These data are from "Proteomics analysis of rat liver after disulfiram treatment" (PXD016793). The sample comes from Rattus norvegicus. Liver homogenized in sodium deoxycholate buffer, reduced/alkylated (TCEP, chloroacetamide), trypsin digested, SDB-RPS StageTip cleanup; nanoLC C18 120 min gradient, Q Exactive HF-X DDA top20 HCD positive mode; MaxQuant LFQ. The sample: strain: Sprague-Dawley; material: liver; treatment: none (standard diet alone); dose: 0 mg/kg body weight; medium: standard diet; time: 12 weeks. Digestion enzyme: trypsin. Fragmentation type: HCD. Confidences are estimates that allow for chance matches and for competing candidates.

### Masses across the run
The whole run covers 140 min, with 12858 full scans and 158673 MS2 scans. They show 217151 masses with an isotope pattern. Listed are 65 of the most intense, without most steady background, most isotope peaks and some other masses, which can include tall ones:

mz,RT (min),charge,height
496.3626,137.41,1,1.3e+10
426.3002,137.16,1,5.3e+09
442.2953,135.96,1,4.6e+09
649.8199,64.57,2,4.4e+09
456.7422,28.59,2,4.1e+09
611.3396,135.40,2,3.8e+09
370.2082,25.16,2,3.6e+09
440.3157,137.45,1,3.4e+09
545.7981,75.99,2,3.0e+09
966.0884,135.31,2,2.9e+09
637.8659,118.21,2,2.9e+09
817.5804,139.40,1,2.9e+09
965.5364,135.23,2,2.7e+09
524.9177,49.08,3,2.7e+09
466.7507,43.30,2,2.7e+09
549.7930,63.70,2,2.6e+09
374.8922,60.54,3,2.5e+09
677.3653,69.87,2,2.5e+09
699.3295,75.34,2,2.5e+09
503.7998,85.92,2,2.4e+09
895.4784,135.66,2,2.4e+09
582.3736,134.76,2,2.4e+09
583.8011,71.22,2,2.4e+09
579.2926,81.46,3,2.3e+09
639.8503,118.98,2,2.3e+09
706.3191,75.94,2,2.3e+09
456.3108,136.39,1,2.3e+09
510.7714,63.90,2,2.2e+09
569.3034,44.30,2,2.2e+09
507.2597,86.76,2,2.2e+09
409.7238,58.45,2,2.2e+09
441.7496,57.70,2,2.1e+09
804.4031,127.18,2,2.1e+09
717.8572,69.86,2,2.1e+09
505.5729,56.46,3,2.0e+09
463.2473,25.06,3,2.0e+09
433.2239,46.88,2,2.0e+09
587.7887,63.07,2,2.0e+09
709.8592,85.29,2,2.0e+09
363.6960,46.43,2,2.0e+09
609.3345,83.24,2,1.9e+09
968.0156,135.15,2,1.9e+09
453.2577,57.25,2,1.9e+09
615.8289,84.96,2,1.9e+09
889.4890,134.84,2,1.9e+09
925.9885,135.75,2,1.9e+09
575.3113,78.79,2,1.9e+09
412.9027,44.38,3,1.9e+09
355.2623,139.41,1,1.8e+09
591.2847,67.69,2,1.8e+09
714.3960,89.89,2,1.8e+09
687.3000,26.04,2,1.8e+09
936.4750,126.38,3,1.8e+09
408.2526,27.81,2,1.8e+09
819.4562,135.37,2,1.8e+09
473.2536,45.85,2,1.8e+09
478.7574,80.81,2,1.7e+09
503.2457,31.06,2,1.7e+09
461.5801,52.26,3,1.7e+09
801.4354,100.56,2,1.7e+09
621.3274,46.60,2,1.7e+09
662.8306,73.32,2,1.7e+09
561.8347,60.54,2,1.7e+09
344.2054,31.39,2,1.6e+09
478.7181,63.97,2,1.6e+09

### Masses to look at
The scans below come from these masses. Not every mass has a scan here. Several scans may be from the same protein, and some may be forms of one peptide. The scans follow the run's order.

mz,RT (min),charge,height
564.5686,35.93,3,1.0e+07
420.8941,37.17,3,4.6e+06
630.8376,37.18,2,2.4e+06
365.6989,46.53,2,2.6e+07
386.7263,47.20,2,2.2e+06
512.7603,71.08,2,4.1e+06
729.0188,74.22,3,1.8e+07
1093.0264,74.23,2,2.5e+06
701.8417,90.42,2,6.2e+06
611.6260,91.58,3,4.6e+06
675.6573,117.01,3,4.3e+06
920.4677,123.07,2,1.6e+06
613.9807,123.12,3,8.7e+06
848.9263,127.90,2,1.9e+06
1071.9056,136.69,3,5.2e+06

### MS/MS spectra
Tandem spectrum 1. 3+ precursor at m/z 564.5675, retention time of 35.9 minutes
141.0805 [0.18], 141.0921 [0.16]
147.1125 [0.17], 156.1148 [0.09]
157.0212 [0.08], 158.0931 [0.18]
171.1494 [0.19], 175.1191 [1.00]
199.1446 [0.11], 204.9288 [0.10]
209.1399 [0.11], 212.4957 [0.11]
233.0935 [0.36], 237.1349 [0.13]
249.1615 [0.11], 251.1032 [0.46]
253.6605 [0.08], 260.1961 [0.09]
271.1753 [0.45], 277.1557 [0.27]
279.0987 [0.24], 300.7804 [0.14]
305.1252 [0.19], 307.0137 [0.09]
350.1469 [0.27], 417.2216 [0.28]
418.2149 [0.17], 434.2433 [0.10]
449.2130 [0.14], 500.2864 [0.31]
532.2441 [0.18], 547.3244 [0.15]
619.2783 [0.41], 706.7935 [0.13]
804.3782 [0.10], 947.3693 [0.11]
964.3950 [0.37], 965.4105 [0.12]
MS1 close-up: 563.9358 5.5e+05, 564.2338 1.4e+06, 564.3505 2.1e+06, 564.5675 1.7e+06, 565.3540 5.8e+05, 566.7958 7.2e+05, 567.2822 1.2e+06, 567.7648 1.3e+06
Annotated peaks:
y1	175.1191
a2	251.1032
y6	619.2783
y9	964.3950
y4	417.2216
int PDH	350.1469
b2	279.0987
y5	532.2441
y1-NH3	158.0931
int PDHV	449.2130
y13 2+	706.7935
int HV	237.1349
y9-NH3	947.3693
int HV-CO	209.1399
Best match: YDPDHVC(+57.02)NASDNAGR at M+1 (highly likely)
Protein: Selenoprotein O (Selenoo, B2GVA1)

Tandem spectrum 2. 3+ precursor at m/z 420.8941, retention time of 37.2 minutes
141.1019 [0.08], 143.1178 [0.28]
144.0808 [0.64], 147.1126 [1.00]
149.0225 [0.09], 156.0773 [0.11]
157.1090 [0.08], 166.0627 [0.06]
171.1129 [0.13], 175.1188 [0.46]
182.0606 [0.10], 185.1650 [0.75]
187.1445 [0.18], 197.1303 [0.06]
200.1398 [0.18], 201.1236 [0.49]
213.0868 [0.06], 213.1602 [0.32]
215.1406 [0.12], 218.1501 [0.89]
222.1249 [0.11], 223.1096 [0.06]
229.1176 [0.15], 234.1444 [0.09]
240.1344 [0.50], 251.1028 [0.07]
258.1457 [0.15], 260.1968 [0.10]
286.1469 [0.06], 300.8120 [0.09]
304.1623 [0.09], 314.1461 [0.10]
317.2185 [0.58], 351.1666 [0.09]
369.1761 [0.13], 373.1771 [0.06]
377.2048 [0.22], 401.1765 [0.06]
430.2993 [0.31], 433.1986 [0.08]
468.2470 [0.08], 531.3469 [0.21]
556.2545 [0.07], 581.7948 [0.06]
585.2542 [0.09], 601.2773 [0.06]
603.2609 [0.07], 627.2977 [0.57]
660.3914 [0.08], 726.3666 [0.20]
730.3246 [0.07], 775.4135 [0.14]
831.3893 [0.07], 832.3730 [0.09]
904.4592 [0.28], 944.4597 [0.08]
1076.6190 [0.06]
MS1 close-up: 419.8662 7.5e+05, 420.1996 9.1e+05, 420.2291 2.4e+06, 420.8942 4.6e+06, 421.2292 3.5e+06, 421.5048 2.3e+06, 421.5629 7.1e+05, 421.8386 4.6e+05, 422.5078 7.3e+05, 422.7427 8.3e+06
Annotated peaks:
y1	147.1126
y2	218.1501
y3	317.2185
a2	201.1236
y4	430.2993
y8	904.4592
y5	531.3469
y2-H2O	200.1398
b2	229.1176
y7	775.4135
b4-H2O	468.2470
b8	944.4597
y6	660.3914
b6	730.3246
b5	601.2773
Best match: VEKEDETLVAK (almost certain)
Protein: Selenoprotein O (Selenoo, B2GVA1)

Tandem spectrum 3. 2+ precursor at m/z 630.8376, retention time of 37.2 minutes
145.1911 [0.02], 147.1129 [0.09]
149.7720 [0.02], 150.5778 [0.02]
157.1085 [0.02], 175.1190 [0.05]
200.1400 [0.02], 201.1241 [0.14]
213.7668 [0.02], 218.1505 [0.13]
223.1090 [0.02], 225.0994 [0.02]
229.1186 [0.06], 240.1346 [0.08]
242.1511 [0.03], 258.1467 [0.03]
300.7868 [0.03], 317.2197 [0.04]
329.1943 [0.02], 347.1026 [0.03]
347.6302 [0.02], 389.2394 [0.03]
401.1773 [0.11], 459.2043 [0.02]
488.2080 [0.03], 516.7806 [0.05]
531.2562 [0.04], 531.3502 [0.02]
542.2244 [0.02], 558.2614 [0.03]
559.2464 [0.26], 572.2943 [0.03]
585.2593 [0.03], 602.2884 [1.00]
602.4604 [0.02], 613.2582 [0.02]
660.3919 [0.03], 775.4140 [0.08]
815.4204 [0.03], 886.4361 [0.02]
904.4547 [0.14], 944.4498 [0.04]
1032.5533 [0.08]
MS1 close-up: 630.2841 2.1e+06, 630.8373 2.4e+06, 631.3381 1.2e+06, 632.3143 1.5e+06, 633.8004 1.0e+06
Same neutral mass as scan 2, at another charge and at about the same time. Shared peaks include scan 2's b8, y1, y2, y3, y5, y6, y7 and y8.
Annotated peaks:
y8	904.4547
a2	201.1241
y2	218.1505
y1	147.1129
y7	775.4140
y9	1032.5533
b2	229.1186
y9 2+	516.7806
b8	944.4498
y3	317.2197
y6	660.3919
y10-H2O 2+	572.2943
y2-H2O	200.1400
y5	531.3502
y8-H2O	886.4361
int DETL	459.2043
Best match: VEKEDETLVAK (almost certain)
Protein: Selenoprotein O (Selenoo, B2GVA1)

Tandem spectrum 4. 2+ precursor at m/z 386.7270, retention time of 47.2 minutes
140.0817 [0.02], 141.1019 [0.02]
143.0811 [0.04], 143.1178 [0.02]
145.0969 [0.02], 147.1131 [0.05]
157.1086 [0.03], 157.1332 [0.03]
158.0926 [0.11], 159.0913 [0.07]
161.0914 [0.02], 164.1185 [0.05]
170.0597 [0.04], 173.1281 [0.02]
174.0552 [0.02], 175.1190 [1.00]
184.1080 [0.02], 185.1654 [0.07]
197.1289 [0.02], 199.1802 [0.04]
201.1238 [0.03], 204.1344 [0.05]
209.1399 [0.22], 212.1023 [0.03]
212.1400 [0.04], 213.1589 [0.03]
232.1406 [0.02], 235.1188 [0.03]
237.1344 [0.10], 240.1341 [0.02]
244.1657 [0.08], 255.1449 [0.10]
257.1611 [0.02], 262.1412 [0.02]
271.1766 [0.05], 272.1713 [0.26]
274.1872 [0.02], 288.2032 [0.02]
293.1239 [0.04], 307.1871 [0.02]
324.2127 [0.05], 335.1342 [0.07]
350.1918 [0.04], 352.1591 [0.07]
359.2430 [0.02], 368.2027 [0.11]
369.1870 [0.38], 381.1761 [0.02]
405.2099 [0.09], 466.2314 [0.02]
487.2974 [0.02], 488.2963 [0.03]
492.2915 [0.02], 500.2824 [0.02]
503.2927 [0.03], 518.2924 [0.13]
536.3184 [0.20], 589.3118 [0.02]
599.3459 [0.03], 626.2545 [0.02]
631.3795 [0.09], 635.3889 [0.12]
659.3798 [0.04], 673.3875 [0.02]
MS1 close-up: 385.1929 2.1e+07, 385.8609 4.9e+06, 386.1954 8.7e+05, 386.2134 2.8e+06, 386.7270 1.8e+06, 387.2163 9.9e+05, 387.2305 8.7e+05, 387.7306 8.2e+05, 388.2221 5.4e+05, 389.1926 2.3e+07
Annotated peaks: nothing assigned
Best match: unassigned

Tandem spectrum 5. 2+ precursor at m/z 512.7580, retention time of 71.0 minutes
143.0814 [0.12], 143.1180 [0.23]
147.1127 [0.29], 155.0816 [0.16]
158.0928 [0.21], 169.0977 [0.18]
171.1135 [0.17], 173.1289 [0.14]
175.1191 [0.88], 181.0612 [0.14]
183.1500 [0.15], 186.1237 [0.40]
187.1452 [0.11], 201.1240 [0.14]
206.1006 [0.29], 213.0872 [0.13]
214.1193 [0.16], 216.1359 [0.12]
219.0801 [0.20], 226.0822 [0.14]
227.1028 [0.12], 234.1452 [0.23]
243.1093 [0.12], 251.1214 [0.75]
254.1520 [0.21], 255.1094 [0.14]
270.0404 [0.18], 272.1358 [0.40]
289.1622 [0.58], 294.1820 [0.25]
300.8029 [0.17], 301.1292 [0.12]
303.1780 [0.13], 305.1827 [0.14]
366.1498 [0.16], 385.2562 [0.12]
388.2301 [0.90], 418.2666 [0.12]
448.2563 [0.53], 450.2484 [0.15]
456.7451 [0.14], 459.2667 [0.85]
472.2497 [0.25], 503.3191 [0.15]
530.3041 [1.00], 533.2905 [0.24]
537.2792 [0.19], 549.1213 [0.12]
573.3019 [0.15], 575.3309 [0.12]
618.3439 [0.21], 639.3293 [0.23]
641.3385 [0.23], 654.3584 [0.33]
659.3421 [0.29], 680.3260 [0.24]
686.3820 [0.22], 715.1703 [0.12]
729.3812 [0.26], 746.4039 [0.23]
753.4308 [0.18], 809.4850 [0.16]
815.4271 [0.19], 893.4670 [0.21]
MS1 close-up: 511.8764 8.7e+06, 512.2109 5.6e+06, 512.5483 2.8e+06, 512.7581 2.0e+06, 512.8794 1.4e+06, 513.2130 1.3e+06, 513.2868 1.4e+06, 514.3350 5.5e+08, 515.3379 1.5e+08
Annotated peaks: nothing assigned
Best match: unknown

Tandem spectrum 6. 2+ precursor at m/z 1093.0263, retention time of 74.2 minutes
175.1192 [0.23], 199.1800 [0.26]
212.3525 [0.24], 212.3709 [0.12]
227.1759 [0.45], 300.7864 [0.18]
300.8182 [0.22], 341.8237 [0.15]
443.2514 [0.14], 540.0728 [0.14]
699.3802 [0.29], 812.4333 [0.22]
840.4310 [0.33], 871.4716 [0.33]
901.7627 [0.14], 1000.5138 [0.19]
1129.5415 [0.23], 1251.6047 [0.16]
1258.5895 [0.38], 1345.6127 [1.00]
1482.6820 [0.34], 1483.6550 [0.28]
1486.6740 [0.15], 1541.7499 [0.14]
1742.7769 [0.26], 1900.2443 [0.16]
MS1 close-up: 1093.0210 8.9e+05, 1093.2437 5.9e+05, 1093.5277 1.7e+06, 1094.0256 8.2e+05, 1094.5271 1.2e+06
Annotated peaks:
y13	1345.6127
b2	227.1759
y12	1258.5895
y14	1482.6820
b7	840.4310
y9	871.4716
y7	699.3802
y16	1742.7769
a2	199.1800
y11	1129.5415
y1	175.1192
a7	812.4333
y10	1000.5138
b13	1486.6740
b4	443.2514
Best match: LLESPYHSEEEATGPEAVAR (almost certain)
Protein: Selenoprotein O (Selenoo, B2GVA1)

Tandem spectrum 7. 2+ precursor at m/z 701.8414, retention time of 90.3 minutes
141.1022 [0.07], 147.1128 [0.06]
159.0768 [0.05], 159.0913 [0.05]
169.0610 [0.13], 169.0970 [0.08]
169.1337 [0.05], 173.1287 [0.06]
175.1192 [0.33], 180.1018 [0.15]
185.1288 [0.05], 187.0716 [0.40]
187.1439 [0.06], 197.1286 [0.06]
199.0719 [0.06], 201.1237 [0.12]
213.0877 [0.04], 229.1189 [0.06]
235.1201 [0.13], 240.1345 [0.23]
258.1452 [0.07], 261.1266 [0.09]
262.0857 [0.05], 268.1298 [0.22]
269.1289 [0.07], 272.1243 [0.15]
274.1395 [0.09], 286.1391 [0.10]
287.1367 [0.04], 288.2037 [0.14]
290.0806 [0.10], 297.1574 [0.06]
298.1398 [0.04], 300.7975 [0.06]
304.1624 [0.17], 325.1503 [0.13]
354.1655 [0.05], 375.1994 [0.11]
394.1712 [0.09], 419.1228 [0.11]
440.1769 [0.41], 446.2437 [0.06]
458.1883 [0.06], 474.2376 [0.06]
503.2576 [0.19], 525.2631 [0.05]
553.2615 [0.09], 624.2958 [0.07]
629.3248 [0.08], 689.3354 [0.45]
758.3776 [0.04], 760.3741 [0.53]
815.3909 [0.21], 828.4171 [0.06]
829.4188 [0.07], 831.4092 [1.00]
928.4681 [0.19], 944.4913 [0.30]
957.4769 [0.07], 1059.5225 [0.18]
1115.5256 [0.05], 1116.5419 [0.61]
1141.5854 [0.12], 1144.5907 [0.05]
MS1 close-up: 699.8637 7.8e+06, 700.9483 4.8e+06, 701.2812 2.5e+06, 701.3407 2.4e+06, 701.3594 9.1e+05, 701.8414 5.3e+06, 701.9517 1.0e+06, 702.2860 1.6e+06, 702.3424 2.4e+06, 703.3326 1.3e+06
Annotated peaks:
y7	831.4092
y10	1116.5419
y6	760.3741
y5	689.3354
b5-H2O	440.1769
b2	187.0716
y1	175.1192
y8	944.4913
b3-H2O	268.1298
y4	503.2576
y9	1059.5225
y2	304.1624
int VGD	272.1243
b4-H2O	325.1503
b2-H2O	169.0610
int DI-CO	201.1237
y3	375.1994
b3	286.1391
b6-H2O	553.2615
b7-H2O	624.2958
a3	258.1452
b5	458.1883
int DI	229.1189
int IA	185.1288
imm. W	159.0913
a2	159.0768
y2-NH3	287.1367
Best match: EGVGDIAAWQAER at M+1 (almost certain)
Protein: Selenoprotein O (Selenoo, B2GVA1)

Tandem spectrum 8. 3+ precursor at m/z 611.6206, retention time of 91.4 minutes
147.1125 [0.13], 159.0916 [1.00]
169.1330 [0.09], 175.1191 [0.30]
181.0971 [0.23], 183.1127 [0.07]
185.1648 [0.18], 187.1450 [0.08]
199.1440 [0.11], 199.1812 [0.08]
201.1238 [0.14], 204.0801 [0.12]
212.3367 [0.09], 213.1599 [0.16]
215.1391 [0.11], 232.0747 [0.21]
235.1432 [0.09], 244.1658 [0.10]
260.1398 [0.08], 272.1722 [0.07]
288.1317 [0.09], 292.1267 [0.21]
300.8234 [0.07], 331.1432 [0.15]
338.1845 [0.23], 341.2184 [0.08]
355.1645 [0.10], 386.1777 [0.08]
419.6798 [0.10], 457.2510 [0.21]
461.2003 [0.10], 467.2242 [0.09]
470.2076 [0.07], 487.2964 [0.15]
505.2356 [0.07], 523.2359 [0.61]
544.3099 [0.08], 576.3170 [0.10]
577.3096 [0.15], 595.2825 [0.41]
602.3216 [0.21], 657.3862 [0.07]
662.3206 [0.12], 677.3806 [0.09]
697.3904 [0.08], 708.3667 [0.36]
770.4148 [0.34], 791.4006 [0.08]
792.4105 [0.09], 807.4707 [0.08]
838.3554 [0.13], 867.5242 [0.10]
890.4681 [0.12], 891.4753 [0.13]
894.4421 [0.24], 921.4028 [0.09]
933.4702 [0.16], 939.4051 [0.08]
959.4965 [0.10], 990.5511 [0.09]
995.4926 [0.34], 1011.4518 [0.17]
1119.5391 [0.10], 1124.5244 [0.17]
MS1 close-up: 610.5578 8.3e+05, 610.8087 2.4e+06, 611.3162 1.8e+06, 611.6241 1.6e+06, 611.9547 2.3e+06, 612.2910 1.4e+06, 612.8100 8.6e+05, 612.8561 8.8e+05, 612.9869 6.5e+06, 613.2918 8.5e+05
Annotated peaks:
imm. W	159.0916
b4	523.2359
y4	595.2825
y5	708.3667
y7	995.4926
y1	175.1191
y6	894.4421
y2	338.1845
y8	1124.5244
b6	838.3554
b7-H2O 2+	461.2003
b6 2+	419.6798
b5 2+	355.1645
y3	467.2242
b7-H2O	921.4028
int TW	288.1317
b7	939.4051
b3	386.1777
int TW-CO	260.1398
b7 2+	470.2076
Best match: NRDHWETWLQEYR (almost certain)
Protein: Selenoprotein O (Selenoo, B2GVA1)

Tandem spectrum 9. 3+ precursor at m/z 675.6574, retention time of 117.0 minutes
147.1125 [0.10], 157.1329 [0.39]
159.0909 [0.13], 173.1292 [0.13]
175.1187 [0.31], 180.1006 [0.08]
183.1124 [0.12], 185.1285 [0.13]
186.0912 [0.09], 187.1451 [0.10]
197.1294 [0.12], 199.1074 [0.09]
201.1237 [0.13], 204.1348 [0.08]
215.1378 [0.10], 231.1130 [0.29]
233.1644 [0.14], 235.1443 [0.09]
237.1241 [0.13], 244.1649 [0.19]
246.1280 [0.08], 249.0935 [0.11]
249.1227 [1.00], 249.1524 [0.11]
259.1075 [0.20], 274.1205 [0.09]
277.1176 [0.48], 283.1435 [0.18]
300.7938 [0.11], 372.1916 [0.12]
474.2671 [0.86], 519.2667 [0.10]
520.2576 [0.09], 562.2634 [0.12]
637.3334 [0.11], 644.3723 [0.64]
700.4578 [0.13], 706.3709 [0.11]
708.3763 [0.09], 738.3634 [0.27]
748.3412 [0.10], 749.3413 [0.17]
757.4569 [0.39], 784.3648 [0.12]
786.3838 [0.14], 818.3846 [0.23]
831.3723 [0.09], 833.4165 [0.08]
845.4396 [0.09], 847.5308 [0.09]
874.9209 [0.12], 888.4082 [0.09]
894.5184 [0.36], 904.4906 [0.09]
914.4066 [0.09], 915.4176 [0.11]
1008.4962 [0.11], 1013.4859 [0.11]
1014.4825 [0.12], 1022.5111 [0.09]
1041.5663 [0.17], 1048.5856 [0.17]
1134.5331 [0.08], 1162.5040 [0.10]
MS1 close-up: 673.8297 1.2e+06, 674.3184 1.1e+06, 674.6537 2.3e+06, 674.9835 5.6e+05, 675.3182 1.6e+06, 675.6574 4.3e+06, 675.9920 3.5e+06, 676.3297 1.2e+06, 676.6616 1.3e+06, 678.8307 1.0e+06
Annotated peaks:
a2	249.1227
y4	474.2671
y6	644.3723
b2	277.1176
y7	757.4569
y8	894.5184
y1	175.1187
y13 2+	738.3634
y14 2+	818.3846
b2-H2O	259.1075
y14-CH4SO 2+	786.3838
b3-H2O	372.1916
y15 2+	874.9209
y13-CH4SO 2+	706.3709
int PT	199.1074
int LC(+57.02)	274.1205
int LC(+57.02)-CO	246.1280
Best match: EFLC(+57.02)SEAM(+15.99)FHLGIPTTR (almost certain)
Protein: Selenoprotein O (Selenoo, B2GVA1)

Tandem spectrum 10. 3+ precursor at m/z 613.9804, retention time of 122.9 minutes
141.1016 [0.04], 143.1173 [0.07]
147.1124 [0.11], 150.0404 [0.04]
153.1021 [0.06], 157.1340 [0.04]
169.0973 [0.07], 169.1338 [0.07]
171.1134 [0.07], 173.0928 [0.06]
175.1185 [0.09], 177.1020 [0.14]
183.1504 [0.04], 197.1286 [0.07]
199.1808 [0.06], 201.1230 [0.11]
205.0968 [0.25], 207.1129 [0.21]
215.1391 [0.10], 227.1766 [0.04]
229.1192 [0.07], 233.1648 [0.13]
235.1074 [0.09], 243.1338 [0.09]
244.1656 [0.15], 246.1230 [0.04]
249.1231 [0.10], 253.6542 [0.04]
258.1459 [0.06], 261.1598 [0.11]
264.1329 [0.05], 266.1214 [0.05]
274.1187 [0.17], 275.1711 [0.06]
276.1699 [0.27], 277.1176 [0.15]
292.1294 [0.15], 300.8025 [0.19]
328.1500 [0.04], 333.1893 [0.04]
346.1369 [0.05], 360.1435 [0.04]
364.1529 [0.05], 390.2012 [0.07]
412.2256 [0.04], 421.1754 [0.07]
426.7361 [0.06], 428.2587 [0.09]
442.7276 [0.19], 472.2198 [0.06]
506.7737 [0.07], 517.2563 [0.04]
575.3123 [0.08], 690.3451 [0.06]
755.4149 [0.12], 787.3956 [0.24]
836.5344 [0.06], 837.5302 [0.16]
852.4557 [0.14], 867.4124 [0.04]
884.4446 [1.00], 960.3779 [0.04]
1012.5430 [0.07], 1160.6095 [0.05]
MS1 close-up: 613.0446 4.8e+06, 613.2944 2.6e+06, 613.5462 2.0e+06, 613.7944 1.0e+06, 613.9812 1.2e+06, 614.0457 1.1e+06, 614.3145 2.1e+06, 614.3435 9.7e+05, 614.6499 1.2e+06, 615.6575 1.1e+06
Annotated peaks:
y8	884.4446
int FK	276.1699
b2	205.0968
y7	787.3956
int SF-CO	207.1129
y8 2+	442.7276
b3-H2O	274.1187
b3	292.1294
int FE	277.1176
a2	177.1020
int IF-CO	233.1648
int IF	261.1598
int FE-CO	249.1231
int LT	215.1391
y4-H2O	428.2587
int EI	243.1338
y1	175.1185
int SF	235.1074
y5	575.3123
y9	1012.5430
int LT-H2O	197.1286
int FEI	390.2012
int GSFE	421.1754
y9 2+	506.7737
y6	690.3451
a3	264.1329
int SFE	364.1529
y8-NH3	867.4124
y3	333.1893
Best match: FGSFEIFKPPDELTGR (almost certain)
Protein: Selenoprotein O (Selenoo, B2GVA1)

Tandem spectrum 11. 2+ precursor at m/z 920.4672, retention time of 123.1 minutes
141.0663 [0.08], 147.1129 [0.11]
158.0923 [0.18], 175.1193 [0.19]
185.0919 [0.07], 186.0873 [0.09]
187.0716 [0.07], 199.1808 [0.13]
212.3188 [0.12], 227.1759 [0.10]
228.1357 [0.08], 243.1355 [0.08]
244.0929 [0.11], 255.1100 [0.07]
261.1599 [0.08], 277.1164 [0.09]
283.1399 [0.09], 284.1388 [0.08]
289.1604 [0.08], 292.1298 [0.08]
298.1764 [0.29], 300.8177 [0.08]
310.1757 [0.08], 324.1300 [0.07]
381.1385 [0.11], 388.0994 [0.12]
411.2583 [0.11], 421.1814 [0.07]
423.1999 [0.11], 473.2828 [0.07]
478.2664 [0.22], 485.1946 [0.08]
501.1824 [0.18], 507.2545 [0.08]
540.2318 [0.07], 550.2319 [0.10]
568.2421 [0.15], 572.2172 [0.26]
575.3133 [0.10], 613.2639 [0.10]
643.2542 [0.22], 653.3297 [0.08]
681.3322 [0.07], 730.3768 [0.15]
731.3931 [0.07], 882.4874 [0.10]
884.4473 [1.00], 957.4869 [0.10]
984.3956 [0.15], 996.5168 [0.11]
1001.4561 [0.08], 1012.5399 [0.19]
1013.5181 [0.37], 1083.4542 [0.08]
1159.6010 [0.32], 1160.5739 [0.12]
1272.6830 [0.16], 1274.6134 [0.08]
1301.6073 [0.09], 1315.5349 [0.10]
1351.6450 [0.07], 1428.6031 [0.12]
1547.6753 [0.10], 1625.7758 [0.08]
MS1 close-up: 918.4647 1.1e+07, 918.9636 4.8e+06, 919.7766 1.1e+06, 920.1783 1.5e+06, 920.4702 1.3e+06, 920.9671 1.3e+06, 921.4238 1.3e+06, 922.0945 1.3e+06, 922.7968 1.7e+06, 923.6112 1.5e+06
The same neutral mass as scan 10, at another charge and at about the same time. Shared peaks include that scan's b3, y1, y5, y8 and y9.
Annotated peaks:
y8	884.4473
y10	1159.6010
y9	1012.5399
y1	175.1193
y1-NH3	158.0923
y11	1272.6830
b5	568.2421
b5-H2O	550.2319
y5	575.3133
a6	653.3297
b3	292.1298
b6	681.3322
b4-H2O	421.1814
Best match: FGSFEIFKPPDELTGR (highly likely)
Protein: Selenoprotein O (Selenoo, B2GVA1)

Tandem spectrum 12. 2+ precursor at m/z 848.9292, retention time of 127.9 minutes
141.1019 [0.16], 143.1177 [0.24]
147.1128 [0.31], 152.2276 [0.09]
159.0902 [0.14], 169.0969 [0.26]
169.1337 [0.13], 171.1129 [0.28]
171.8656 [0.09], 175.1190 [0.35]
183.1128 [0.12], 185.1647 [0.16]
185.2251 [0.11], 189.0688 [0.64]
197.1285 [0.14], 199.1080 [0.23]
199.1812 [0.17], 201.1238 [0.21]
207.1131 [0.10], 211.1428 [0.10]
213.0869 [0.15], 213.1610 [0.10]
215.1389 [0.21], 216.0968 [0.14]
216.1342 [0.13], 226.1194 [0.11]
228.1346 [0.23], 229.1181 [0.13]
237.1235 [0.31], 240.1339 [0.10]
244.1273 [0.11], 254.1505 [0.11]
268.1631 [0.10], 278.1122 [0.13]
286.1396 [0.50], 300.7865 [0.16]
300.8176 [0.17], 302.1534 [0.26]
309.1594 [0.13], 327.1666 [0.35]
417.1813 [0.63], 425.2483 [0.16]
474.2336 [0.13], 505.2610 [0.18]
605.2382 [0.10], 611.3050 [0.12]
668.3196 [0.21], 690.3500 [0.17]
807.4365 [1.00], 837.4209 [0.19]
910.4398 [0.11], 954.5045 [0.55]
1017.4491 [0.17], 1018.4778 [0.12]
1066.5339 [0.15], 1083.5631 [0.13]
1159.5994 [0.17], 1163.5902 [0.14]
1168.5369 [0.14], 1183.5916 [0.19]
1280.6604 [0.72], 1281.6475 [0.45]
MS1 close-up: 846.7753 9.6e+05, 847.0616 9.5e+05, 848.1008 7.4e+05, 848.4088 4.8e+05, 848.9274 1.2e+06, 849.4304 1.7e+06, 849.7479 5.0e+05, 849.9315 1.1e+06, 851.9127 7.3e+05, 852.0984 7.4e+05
Annotated peaks:
y8	807.4365
y12	1280.6604
b2	189.0688
b4	417.1813
y9	954.5045
int GLD	286.1396
int PTQ	327.1666
b3	302.1534
y11	1183.5916
y4	425.2483
int PTQF	474.2336
y6	611.3050
int PVG	254.1505
y2-H2O	213.1610
Best match: MGLDPTQFPVGEHGIV (highly likely)
Protein: Methylthioribulose-1-phosphate dehydratase (Apip, D3ZUI1)

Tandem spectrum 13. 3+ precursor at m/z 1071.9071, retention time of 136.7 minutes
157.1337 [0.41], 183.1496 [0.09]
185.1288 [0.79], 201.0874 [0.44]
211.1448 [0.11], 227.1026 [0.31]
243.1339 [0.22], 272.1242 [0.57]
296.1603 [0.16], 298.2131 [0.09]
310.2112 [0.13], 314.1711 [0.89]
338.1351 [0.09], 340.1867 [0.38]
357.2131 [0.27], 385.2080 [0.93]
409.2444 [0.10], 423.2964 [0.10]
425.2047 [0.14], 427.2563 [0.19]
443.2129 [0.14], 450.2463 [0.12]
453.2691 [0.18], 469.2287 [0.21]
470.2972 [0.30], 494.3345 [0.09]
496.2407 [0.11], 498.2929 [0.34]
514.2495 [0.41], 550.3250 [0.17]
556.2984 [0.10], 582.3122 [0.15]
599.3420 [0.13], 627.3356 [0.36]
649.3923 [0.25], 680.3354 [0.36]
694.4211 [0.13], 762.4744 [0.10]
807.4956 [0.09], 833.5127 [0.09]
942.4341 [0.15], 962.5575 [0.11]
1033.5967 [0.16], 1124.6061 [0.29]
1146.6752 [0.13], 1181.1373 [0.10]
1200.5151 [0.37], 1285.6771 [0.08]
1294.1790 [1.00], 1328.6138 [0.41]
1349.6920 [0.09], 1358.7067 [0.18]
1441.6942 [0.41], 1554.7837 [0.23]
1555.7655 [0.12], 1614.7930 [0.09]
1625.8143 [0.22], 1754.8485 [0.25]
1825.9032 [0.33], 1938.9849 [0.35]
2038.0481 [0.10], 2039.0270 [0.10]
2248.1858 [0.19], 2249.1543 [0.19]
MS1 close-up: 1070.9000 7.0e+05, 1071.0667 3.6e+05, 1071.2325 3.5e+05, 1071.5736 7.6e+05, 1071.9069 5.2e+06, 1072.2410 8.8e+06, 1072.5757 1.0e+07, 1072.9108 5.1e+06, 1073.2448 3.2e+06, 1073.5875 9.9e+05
Annotated peaks:
y22 2+	1294.1790
b4	385.2080
b3	314.1711
b2	185.1288
int AEA	272.1242
int AE	201.0874
a2	157.1337
y10	1328.6138
y11	1441.6942
int LEP	340.1867
y9	1200.5151
y5	680.3354
b6	627.3356
y16	1938.9849
b5	498.2929
y15	1825.9032
int EP	227.1026
a5	470.2972
y19 2+	1124.6061
a4	357.2131
int PELPLV	649.3923
y14	1754.8485
y12	1554.7837
y13	1625.8143
int LE	243.1339
int LEPE	469.2287
y19	2248.1858
int EAIL	427.2563
int ELPL	453.2691
y23 2+	1358.7067
int PELPL	550.3250
b3-H2O	296.1603
y7	942.4341
int EALE	443.2129
int PLV	310.2112
a6	599.3420
y3	450.2463
int LP	211.1448
int LPLV	423.2964
y17	2038.0481
y20 2+	1181.1373
y23-H2O 2+	1349.6920
int PLVLA	494.3345
int LP-CO	183.1496
int AIL	298.2131
y22-NH3 2+	1285.6771
Best match: LAEALEPELPLVLAEAILKEEFDTEFQR (almost certain)
Protein: Selenoprotein O (Selenoo, B2GVA1)

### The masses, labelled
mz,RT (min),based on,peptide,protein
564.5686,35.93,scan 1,YDPDHVC(+57.02)NASDNAGR at M+1,Selenoo
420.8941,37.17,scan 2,VEKEDETLVAK,Selenoo
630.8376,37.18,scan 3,VEKEDETLVAK,Selenoo
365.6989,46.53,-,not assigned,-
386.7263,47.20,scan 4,not assigned,-
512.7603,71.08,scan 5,not assigned,-
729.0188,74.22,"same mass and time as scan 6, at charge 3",LLESPYHSEEEATGPEAVAR,Selenoo
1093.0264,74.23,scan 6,LLESPYHSEEEATGPEAVAR,Selenoo
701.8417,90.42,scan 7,EGVGDIAAWQAER at M+1,Selenoo
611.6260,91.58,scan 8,NRDHWETWLQEYR,Selenoo
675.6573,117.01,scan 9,EFLC(+57.02)SEAM(+15.99)FHLGIPTTR,Selenoo
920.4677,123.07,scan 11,FGSFEIFKPPDELTGR,Selenoo
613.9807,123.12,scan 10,FGSFEIFKPPDELTGR,Selenoo
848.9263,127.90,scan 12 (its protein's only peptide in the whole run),MGLDPTQFPVGEHGIV,Apip (rests on one peptide)
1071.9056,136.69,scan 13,LAEALEPELPLVLAEAILKEEFDTEFQR,Selenoo

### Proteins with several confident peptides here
- Scans 1, 2, 3, 6, 7, 8, 9, 10, 11 and 13: 8 peptides of Selenoprotein O (Selenoo, B2GVA1). These scans cover residues 200-216, 255-270, 361-375, 392-419, 434-444, 551-563, 571-583 and 622-641 of its 666 residues.